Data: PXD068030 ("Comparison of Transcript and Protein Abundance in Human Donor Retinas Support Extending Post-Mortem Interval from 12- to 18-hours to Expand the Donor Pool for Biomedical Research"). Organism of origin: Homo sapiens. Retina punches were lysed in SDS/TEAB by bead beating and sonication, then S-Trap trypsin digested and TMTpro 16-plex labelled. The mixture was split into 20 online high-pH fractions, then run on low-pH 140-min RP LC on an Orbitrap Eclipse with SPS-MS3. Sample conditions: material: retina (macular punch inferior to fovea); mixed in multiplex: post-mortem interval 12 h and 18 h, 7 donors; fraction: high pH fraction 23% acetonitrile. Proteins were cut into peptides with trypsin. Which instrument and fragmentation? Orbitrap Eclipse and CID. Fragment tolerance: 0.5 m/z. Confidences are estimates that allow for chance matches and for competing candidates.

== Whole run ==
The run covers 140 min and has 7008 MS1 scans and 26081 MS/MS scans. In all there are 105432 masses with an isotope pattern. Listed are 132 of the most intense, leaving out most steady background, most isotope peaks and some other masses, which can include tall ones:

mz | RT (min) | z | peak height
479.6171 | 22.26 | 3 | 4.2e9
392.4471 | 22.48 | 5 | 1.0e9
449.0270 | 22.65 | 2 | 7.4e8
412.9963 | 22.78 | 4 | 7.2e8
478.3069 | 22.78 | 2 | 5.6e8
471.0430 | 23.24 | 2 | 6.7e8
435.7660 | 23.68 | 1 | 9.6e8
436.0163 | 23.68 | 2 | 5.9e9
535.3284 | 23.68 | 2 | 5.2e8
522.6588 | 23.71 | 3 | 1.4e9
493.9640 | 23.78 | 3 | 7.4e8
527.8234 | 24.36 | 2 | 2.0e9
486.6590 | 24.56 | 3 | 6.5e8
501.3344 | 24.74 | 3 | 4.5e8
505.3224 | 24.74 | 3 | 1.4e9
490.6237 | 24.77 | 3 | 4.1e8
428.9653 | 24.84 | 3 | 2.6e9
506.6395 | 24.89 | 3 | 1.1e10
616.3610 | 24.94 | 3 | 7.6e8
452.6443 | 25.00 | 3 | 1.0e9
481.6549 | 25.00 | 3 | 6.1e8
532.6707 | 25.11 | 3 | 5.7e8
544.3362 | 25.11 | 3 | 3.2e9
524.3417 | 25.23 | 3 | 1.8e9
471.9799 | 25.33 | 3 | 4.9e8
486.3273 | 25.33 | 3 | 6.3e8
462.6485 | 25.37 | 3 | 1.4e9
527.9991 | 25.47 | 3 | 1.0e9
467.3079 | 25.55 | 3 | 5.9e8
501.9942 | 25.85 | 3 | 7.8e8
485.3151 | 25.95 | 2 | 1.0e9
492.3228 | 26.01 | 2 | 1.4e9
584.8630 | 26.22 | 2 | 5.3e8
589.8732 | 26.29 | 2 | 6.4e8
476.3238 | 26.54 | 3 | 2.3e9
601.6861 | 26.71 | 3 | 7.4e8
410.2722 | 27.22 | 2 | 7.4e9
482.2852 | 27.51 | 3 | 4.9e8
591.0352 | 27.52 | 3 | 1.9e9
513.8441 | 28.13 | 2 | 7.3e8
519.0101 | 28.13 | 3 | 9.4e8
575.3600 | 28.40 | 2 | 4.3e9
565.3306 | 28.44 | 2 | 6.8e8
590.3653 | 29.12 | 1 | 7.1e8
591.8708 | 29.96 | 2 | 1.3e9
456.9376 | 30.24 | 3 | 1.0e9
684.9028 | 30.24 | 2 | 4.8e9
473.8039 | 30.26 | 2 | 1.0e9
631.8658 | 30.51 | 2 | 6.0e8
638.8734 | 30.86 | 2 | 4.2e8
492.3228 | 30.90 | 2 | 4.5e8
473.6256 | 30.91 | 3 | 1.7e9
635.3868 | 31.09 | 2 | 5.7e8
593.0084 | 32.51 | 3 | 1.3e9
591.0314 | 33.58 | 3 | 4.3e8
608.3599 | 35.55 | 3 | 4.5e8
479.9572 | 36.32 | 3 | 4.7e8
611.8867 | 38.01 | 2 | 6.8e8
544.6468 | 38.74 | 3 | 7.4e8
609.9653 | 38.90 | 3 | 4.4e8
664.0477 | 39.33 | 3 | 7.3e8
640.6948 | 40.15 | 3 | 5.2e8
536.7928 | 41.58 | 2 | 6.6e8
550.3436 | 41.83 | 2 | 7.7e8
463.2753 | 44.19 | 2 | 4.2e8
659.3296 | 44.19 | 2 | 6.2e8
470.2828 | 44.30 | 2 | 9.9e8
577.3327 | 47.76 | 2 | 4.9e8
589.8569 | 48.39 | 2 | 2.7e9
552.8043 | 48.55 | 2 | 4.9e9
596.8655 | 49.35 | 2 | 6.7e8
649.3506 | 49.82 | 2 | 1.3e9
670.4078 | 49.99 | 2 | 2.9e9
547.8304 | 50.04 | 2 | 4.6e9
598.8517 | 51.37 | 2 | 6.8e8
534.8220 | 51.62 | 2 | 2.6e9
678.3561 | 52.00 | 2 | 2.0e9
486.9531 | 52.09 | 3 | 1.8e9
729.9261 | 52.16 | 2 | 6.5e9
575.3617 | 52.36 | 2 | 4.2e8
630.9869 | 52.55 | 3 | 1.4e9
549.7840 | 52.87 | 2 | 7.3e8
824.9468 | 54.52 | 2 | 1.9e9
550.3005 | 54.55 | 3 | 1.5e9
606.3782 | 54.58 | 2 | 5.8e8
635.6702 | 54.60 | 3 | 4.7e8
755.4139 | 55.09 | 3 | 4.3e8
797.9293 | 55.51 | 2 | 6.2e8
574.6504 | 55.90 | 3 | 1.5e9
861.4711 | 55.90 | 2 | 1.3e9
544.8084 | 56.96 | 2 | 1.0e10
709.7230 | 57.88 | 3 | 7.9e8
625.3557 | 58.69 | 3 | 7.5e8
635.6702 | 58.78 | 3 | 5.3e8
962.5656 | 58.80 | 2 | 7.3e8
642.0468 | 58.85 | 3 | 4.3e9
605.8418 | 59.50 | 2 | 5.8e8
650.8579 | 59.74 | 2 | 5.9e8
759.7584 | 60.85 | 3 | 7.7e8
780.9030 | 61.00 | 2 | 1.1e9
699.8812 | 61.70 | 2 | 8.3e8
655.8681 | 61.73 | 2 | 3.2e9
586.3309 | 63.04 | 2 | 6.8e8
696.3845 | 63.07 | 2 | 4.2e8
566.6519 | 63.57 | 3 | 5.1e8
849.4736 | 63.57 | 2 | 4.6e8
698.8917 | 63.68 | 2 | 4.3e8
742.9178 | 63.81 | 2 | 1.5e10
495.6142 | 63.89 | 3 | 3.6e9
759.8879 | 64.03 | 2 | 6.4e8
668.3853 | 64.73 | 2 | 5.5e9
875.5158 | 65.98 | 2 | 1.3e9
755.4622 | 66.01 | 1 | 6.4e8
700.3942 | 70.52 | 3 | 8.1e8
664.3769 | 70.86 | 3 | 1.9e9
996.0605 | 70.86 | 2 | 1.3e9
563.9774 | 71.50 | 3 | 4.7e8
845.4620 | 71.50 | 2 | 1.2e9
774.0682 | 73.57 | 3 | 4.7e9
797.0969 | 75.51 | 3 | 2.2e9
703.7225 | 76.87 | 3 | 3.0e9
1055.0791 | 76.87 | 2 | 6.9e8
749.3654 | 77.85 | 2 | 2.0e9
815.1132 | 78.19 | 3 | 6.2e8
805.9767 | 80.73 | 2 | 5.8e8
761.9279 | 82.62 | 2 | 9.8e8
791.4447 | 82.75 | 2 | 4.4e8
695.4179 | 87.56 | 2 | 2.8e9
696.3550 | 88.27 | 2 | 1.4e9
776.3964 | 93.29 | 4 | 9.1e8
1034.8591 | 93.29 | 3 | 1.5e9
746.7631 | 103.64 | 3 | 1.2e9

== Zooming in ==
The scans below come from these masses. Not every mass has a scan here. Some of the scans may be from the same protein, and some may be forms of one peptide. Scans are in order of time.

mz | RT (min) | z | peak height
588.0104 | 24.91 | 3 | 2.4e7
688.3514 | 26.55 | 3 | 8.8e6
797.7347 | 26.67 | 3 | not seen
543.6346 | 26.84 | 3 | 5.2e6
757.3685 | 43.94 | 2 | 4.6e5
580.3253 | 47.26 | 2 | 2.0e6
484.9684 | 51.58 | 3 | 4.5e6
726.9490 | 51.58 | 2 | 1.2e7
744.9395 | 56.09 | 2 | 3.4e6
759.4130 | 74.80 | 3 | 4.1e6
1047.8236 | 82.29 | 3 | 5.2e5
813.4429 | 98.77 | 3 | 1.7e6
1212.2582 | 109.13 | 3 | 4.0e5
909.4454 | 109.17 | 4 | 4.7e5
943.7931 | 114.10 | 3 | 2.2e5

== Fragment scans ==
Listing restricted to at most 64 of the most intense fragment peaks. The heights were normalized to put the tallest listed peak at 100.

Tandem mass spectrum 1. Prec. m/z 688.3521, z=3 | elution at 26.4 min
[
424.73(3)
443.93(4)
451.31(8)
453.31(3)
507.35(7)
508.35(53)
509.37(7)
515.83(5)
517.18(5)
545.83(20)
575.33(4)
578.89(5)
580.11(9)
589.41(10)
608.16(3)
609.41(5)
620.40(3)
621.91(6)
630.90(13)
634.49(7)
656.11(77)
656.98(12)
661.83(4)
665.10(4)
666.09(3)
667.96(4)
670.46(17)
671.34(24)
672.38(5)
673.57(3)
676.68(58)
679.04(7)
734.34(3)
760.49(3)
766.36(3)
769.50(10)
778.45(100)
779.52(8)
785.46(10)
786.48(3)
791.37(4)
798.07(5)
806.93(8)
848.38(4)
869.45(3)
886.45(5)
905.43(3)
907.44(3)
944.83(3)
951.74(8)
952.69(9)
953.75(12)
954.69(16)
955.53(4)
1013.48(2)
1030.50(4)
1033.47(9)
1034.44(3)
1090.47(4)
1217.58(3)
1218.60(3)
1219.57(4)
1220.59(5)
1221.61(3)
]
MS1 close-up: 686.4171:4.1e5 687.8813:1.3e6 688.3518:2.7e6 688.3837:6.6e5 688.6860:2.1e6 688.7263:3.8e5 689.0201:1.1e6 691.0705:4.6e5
Match: [TMTpro]-GSGGGGGGGGQGSTNYGK[TMTpro] (firm)
Source protein: Isoform 3 of Heterogeneous nuclear ribonucleoprotein A/B (HNRNPAB, Q99729-3)
Interpreted peaks: 451.31 -> y1, 508.35 -> y2, 671.34 -> y3, 785.46 -> y4, 886.45 -> y5, 1030.50 -> y7, 620.40 -> b5, 734.34 -> b7, 791.37 -> b8, 848.38 -> b9, 424.73 -> b9^2+, 905.43 -> b10, 453.31 -> b10^2+, 1033.47 -> b11, 1090.47 -> b12, 545.83 -> b12^2+, 589.41 -> b13^2+, 778.45 -> b16^2+, 806.93 -> b17^2+, 869.45 -> y5-NH3, 1013.48 -> y7-NH3, 630.90 -> b14-H2O^2+, 769.50 -> b16-H2O^2+, 580.11 -> y8^2+ or b13-H2O^2+, 509.37 -> y2 13C, 672.38 -> y3 13C, 786.48 -> y4 13C, 1034.44 -> b11 13C

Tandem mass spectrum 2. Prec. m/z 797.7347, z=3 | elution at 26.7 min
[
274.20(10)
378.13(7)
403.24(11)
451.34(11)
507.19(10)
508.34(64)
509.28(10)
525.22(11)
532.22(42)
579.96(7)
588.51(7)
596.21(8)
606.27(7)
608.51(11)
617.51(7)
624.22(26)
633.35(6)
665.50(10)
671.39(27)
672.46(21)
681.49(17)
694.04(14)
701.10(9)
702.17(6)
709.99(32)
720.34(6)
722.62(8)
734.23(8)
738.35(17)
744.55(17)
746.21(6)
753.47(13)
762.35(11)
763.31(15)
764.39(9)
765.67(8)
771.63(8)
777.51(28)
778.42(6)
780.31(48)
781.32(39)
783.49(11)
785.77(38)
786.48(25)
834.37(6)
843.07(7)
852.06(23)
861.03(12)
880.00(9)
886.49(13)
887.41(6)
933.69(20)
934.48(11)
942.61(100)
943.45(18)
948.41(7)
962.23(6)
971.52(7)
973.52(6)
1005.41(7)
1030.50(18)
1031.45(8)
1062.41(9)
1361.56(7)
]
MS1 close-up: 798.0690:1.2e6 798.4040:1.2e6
Compared with scan 1, this peptide measures about 328.15 Da heavier. The peaks in common include scan 1's y1, y2, y3, y5 and y7. Moved by the same mass, divided by the ion's charge: scan 1's b5 to 948.41 (b8 here), b7 to 1062.41 (b10 here), b10^2+ to 617.51 (b13^2+ here), b11 to 1361.56 (b14 here), b12^2+ to 709.99 (b15^2+ here).
Match: [TMTpro]-GNR[Deamidated]GSGGGGGGGGQGSTNYGK[TMTpro] (good)
Source protein: Isoform 3 of Heterogeneous nuclear ribonucleoprotein A/B (HNRNPAB, Q99729-3)
Interpreted peaks: 451.34 -> y1, 508.34 -> y2, 671.39 -> y3, 886.49 -> y5, 973.52 -> y6, 1030.50 -> y7, 665.50 -> y11^2+, 694.04 -> y12^2+, 722.62 -> y13^2+, 880.00 -> y18^2+, 633.35 -> b3, 777.51 -> b5, 834.37 -> b6, 948.41 -> b8, 1005.41 -> b9, 1062.41 -> b10, 532.22 -> b10^2+, 617.51 -> b13^2+, 1361.56 -> b14, 681.49 -> b14^2+, 709.99 -> b15^2+, 753.47 -> b16^2+, 861.03 -> b18^2+, 942.61 -> b19^2+, 744.55 -> b16-H2O^2+, 608.51 -> y9^2+ or b13-H2O^2+, 509.28 -> y2 13C, 778.42 -> b5 13C, 887.41 -> y5 13C, 1031.45 -> y7 13C

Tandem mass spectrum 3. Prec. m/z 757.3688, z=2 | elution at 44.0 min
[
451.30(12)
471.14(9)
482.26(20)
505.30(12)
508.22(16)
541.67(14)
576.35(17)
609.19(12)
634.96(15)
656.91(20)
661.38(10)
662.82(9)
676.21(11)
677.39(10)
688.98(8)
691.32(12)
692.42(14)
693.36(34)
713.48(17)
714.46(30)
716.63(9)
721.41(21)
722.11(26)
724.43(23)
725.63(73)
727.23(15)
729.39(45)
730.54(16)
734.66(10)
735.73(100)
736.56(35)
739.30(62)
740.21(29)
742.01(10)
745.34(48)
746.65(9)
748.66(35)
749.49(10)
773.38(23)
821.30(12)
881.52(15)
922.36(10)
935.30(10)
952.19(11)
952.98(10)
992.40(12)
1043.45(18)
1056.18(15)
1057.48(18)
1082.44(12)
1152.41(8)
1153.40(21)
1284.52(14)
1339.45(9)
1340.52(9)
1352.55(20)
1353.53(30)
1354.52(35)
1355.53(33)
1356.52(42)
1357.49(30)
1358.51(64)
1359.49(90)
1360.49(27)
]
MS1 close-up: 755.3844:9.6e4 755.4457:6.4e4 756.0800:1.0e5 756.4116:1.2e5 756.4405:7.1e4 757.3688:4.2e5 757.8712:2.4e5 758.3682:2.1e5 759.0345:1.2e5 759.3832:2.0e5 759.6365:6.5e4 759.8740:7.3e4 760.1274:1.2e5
Match: [TMTpro]-GC[Carbamidomethyl]GNQNFAWR (good)
Source protein: RNA-binding protein EWS (EWSR1, Q01844)
Interpreted peaks: 992.40 -> y8, 1152.41 -> y9, 1082.44 -> b7, 1153.40 -> b8, 1339.45 -> b9, 676.21 -> b4-NH3 or y5-NH3, 693.36 -> y5 or b4, 821.30 -> b5 or y6, 935.30 -> b6 or y7, 748.66 -> parent-H2O^2+, 1340.52 -> b9 13C

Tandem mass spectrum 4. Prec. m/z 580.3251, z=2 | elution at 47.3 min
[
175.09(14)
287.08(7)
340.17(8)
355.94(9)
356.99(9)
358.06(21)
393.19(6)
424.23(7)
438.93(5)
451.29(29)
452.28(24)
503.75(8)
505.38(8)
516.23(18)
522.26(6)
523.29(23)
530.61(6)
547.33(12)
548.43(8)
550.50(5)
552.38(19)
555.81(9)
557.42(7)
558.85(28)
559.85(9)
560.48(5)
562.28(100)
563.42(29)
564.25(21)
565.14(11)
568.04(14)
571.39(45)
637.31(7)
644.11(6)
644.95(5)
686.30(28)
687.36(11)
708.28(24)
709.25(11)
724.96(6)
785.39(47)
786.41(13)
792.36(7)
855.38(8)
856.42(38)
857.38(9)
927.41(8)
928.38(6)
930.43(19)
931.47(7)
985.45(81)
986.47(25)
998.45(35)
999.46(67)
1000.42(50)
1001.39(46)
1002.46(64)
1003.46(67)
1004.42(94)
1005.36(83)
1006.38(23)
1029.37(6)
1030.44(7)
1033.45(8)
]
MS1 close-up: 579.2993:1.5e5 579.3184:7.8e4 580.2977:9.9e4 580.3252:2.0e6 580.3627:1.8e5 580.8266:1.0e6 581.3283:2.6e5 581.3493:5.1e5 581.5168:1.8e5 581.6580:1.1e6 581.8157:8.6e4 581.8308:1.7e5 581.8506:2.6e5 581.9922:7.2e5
Match: [TMTpro]-FAYVAER (firm)
Source protein: Cytoplasmic protein NCK2 (NCK2, O43639)
Interpreted peaks: 175.09 -> y1, 637.31 -> y5, 708.28 -> y6, 523.29 -> b2, 686.30 -> b3, 785.39 -> b4, 856.42 -> b5, 985.45 -> b6, 287.08 -> y2-NH3, 358.06 -> y3-NH3, 505.38 -> b2-H2O, 424.23 -> a1, 571.39 -> parent-H2O^2+, 687.36 -> b3 13C, 709.25 -> y6 13C, 786.41 -> b4 13C, 857.38 -> b5 13C, 986.47 -> b6 13C

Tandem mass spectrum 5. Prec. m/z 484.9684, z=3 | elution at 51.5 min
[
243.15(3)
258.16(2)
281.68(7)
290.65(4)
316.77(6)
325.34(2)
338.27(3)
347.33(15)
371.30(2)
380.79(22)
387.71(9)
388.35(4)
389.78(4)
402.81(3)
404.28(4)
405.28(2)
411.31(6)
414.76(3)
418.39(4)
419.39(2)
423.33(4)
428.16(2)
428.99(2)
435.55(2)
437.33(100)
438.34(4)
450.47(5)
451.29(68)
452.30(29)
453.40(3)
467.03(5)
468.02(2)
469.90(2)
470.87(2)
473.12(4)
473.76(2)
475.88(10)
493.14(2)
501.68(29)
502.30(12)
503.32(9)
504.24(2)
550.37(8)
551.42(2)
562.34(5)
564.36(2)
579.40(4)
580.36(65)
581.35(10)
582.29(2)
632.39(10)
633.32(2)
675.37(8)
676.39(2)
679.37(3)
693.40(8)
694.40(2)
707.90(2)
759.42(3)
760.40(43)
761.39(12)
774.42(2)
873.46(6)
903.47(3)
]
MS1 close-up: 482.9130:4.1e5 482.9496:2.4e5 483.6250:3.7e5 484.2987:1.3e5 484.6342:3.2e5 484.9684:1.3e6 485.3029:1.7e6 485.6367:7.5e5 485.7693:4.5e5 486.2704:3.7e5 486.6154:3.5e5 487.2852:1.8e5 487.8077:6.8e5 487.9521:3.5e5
Match: [TMTpro]-VVEQLEK[TMTpro] (firm)
Source protein: Dipeptidyl peptidase 3 (DPP3, Q9NY33)
Interpreted peaks: 451.29 -> y1, 580.36 -> y2, 290.65 -> y2^2+, 693.40 -> y3, 347.33 -> y3^2+, 411.31 -> y4^2+, 475.88 -> y5^2+, 404.28 -> b1, 632.39 -> b3, 760.40 -> b4, 380.79 -> b4^2+, 873.46 -> b5, 437.33 -> b5^2+, 501.68 -> b6^2+, 562.34 -> y2-H2O, 675.37 -> y3-H2O, 581.35 -> y2 13C, 633.32 -> b3 13C, 676.39 -> y3-H2O 13C, 694.40 -> y3 13C, 761.39 -> b4 13C

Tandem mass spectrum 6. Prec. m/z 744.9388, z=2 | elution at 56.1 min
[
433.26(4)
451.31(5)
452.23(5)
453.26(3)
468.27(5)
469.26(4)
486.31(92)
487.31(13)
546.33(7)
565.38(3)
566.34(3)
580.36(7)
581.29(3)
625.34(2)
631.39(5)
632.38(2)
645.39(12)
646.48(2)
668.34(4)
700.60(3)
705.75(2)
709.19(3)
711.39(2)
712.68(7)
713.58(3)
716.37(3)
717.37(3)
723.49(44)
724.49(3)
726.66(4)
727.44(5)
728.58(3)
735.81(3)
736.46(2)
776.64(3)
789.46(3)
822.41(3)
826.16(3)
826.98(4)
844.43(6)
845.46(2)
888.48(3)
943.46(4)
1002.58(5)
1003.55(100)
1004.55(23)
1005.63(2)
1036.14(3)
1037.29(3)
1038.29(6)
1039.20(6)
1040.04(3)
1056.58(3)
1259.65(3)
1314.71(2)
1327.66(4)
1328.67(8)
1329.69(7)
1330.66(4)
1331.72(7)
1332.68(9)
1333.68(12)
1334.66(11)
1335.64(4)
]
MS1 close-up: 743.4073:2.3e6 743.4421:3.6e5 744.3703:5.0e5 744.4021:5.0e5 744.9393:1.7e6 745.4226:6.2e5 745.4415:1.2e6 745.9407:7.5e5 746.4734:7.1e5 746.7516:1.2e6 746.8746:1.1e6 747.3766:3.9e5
Match: [TMTpro]-GALVGSVDPTLR (firm)
Source protein: Histone deacetylase 5 (HDAC5, Q9UQL6)
Interpreted peaks: 486.31 -> y4, 844.43 -> y8, 943.46 -> y9, 1056.58 -> y10, 433.26 -> b2, 546.33 -> b3, 645.39 -> b4, 789.46 -> b6, 888.48 -> b7, 1003.55 -> b8, 1314.71 -> b11, 468.27 -> y4-H2O, 487.31 -> y4 13C, 646.48 -> b4 13C, 845.46 -> y8 13C, 1004.55 -> b8 13C

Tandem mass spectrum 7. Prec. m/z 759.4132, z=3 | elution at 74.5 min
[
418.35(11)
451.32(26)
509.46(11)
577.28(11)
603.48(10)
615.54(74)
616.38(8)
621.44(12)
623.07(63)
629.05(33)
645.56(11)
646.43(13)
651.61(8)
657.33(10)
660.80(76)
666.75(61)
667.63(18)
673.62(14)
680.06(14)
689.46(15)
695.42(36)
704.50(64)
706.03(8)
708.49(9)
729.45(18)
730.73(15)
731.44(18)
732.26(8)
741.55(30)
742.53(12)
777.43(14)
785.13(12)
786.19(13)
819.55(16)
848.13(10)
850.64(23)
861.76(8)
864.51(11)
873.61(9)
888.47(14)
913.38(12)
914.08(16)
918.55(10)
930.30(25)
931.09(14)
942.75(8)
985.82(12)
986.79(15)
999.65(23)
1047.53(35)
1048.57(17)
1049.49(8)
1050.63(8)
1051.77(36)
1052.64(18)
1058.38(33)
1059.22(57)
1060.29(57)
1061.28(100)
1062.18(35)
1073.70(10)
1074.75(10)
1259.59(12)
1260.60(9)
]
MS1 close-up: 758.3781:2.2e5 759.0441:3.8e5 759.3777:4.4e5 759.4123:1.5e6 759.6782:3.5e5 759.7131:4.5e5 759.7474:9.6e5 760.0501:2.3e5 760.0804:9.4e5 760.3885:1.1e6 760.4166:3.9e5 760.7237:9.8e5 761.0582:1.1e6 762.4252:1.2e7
Match: [TMTpro]-LISGVSRPDEVLEC[Carbamidomethyl]IER (firm)
Source protein: Queuine tRNA-ribosyltransferase accessory subunit 2 (QTRT2, Q9H974)
Interpreted peaks: 577.28 -> y4, 819.55 -> y6, 918.55 -> y7, 1047.53 -> y8, 1259.59 -> y10, 708.49 -> y11^2+, 873.61 -> y15^2+, 418.35 -> b1, 861.76 -> b6, 509.46 -> b7^2+, 615.54 -> b9^2+, 680.06 -> b10^2+, 729.45 -> b11^2+, 786.19 -> b12^2+, 850.64 -> b13^2+, 1051.77 -> b16^2+, 657.33 -> b4-H2O, 999.65 -> b7-H2O, 930.30 -> y16^2+ or b14^2+, 1048.57 -> y8 13C, 1260.60 -> y10 13C

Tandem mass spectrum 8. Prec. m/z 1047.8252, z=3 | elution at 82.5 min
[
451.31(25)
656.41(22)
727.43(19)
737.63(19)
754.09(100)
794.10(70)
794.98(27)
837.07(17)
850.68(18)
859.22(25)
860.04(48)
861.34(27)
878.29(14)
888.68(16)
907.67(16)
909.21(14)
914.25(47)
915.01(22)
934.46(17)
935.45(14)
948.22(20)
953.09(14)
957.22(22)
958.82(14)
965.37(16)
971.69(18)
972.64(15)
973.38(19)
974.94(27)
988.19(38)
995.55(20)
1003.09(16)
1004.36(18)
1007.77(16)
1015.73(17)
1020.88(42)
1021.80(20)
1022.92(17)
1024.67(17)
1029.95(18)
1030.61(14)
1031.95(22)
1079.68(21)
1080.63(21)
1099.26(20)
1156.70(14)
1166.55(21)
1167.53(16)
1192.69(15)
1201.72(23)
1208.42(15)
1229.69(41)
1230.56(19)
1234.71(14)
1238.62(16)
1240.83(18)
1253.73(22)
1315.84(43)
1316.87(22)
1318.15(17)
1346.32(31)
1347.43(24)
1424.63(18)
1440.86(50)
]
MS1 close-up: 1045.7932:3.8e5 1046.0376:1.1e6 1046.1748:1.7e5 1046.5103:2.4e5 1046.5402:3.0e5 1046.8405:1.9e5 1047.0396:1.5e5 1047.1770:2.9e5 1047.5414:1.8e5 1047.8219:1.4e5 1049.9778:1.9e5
Match: [TMTpro]-MMSTESANSFTLIGEASDGGTMENLSR as its M+1 isotope (tentative) / [TMTpro]-MMSTESANSFTLIGEASDGGTMEN[Deamidated]LSR (speculative) / [TMTpro]-EYLRSAYTEAGATESQDSSMEQIDR (speculative)
Source protein: Beclin-1 (BECN1, Q14457), if the peptide is right
Interpreted peaks (first sequence): 1079.68 -> y10, 1166.55 -> y11, 1156.70 -> b8, 988.19 -> b16^2+, 1167.53 -> y11 13C

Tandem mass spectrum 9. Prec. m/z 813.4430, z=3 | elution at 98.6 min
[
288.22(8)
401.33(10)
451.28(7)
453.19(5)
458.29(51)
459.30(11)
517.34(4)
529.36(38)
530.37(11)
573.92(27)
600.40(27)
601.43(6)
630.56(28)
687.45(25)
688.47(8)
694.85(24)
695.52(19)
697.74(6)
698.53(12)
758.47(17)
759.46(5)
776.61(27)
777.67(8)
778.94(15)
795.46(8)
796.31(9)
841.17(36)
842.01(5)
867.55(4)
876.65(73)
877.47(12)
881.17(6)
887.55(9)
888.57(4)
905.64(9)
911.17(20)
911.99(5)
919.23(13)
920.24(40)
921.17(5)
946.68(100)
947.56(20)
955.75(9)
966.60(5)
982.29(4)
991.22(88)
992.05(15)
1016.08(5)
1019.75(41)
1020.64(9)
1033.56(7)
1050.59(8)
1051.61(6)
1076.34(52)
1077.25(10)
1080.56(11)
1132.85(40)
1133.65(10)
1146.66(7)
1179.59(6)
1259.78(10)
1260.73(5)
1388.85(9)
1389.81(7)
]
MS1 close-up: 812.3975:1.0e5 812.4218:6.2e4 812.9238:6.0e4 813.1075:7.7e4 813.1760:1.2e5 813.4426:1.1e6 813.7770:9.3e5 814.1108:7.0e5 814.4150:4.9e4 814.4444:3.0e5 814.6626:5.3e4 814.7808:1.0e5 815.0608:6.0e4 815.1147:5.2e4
Match: [TMTpro]-LEGSDVQLLEYEASAAGLIR (firm)
Source protein: Dipeptidyl peptidase 3 (DPP3, Q9NY33)
Interpreted peaks: 288.22 -> y2, 401.33 -> y3, 458.29 -> y4, 529.36 -> y5, 600.40 -> y6, 687.45 -> y7, 758.47 -> y8, 887.55 -> y9, 1050.59 -> y10, 1179.59 -> y11, 946.68 -> y18^2+, 905.64 -> b6, 1033.56 -> b7, 1146.66 -> b8, 573.92 -> b8^2+, 1259.78 -> b9, 630.56 -> b9^2+, 1388.85 -> b10, 776.61 -> b11^2+, 841.17 -> b12^2+, 876.65 -> b13^2+, 920.24 -> b14^2+, 955.75 -> b15^2+, 991.22 -> b16^2+, 1019.75 -> b17^2+, 1076.34 -> b18^2+, 1132.85 -> b19^2+, 867.55 -> b13-H2O^2+, 911.17 -> b14-H2O^2+, 459.30 -> y4 13C, 530.37 -> y5 13C, 601.43 -> y6 13C, 688.47 -> y7 13C, 759.46 -> y8 13C, 888.57 -> y9 13C, 1051.61 -> y10 13C, 1260.73 -> b9 13C, 1389.81 -> b10 13C

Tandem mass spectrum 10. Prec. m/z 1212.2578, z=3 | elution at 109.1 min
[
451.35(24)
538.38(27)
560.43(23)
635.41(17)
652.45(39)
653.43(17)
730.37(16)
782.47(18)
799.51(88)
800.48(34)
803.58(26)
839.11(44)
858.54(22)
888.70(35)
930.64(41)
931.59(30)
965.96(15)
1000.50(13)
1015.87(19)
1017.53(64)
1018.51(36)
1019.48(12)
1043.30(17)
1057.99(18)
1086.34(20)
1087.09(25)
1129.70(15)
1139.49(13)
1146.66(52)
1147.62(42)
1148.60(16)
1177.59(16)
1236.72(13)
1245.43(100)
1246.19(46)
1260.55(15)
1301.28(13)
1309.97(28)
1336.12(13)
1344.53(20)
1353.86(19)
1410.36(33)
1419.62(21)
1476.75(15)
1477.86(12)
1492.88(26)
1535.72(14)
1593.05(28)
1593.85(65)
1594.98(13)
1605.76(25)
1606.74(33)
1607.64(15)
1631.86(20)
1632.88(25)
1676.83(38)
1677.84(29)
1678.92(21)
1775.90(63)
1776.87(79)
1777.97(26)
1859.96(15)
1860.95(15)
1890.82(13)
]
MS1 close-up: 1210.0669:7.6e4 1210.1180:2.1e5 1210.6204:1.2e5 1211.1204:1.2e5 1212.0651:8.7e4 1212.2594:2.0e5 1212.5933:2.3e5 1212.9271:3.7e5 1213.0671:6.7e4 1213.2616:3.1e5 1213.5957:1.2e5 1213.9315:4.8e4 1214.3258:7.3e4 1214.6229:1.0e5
Match: [TMTpro]-AALGLQDSDDEDAAVDIDEQIESMFNSK[TMTpro] (firm)
Source protein: Probable ATP-dependent RNA helicase DDX46 (DDX46, Q7L014)
Interpreted peaks: 451.35 -> y1, 538.38 -> y2, 652.45 -> y3, 799.51 -> y4, 930.64 -> y5, 1017.53 -> y6, 1146.66 -> y7, 1631.86 -> y11, 1859.96 -> y13, 1015.87 -> y15^2+, 560.43 -> b3, 730.37 -> b5, 858.54 -> b6, 1419.62 -> b11, 1605.76 -> b13, 803.58 -> b13^2+, 1676.83 -> b14, 839.11 -> b14^2+, 1775.90 -> b15, 888.70 -> b15^2+, 1890.82 -> b16, 1245.43 -> b21^2+, 1309.97 -> b22^2+, 1593.05 -> b27^2+, 635.41 -> y3-NH3, 782.47 -> y4-NH3, 1000.50 -> y6-NH3, 653.43 -> y3 13C, 800.48 -> y4 13C, 931.59 -> y5 13C, 1018.51 -> y6 13C, 1147.62 -> y7 13C, 1632.88 -> y11 13C, 1677.84 -> b14 13C, 1776.87 -> b15 13C, 1860.95 -> y13 13C

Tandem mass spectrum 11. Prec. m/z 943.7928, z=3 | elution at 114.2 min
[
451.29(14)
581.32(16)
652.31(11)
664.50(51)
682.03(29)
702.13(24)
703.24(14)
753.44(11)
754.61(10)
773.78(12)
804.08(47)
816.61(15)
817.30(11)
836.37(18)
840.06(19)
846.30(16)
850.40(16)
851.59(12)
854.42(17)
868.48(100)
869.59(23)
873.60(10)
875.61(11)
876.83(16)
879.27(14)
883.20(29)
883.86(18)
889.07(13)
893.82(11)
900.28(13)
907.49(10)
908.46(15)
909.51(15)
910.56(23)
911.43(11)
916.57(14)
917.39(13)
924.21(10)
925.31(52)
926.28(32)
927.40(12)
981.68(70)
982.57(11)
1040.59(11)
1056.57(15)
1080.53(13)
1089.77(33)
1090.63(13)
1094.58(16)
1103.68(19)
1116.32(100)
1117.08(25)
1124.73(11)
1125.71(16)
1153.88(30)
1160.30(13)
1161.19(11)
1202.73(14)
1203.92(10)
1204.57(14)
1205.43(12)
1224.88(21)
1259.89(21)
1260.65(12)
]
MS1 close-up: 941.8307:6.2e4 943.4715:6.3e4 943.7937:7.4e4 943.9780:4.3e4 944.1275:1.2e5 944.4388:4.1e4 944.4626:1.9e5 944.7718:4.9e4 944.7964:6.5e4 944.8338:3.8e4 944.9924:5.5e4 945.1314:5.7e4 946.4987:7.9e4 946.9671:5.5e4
Match: [TMTpro]-QVEVDAQQC[Carbamidomethyl]MLEILDTAGTEQF (good)
Source protein: Ras-related protein Rap-1b (RAP1B, P61224) (or a close relative)
Interpreted peaks: 581.32 -> y5, 652.31 -> y6, 753.44 -> y7, 1094.58 -> y10, 875.61 -> b5, 1202.73 -> b8, 804.08 -> b11^2+, 925.31 -> b13^2+, 1089.77 -> b16^2+, 1153.88 -> b18^2+, 850.40 -> y8-H2O, 1056.57 -> b7-H2O, 1116.32 -> b17-H2O^2+, 868.48 -> y8 or b12^2+, 981.68 -> b14^2+ or y9, 1203.92 -> b8 13C

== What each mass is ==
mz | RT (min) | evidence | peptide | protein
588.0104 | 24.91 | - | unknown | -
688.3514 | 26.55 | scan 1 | [TMTpro]-GSGGGGGGGGQGSTNYGK[TMTpro] | HNRNPAB
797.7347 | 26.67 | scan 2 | [TMTpro]-GNR[Deamidated]GSGGGGGGGGQGSTNYGK[TMTpro] | HNRNPAB
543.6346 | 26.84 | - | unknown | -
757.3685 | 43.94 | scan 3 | [TMTpro]-GC[Carbamidomethyl]GNQNFAWR | EWSR1
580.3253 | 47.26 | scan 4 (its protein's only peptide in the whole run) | [TMTpro]-FAYVAER | NCK2 (rests on one peptide)
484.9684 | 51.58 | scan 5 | [TMTpro]-VVEQLEK[TMTpro] | DPP3
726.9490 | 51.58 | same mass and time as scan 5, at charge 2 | [TMTpro]-VVEQLEK[TMTpro] | DPP3
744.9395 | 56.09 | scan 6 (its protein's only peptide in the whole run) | [TMTpro]-GALVGSVDPTLR | HDAC5 (rests on one peptide)
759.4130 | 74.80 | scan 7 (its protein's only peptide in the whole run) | [TMTpro]-LISGVSRPDEVLEC[Carbamidomethyl]IER | QTRT2 (rests on one peptide)
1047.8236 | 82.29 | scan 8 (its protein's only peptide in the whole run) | [TMTpro]-MMSTESANSFTLIGEASDGGTMENLSR as its M+1 isotope (only a guess) | BECN1, if the peptide is right (rests on one peptide)
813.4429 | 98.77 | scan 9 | [TMTpro]-LEGSDVQLLEYEASAAGLIR | DPP3
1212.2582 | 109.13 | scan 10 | [TMTpro]-AALGLQDSDDEDAAVDIDEQIESMFNSK[TMTpro] | DDX46
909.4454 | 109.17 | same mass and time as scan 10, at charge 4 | [TMTpro]-AALGLQDSDDEDAAVDIDEQIESMFNSK[TMTpro] | DDX46
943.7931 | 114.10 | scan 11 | [TMTpro]-QVEVDAQQC[Carbamidomethyl]MLEILDTAGTEQF | RAP1B (or a close relative)

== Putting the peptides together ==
- Scans 1 and 2: 2 peptides of Isoform 3 of Heterogeneous nuclear ribonucleoprotein A/B (HNRNPAB, Q99729-3). These scans cover residues 251-271 of its 285 residues.
- Scans 5 and 9: 2 peptides of Dipeptidyl peptidase 3 (DPP3, Q9NY33). These scans cover residues 258-264 and 679-698 of its 737 residues.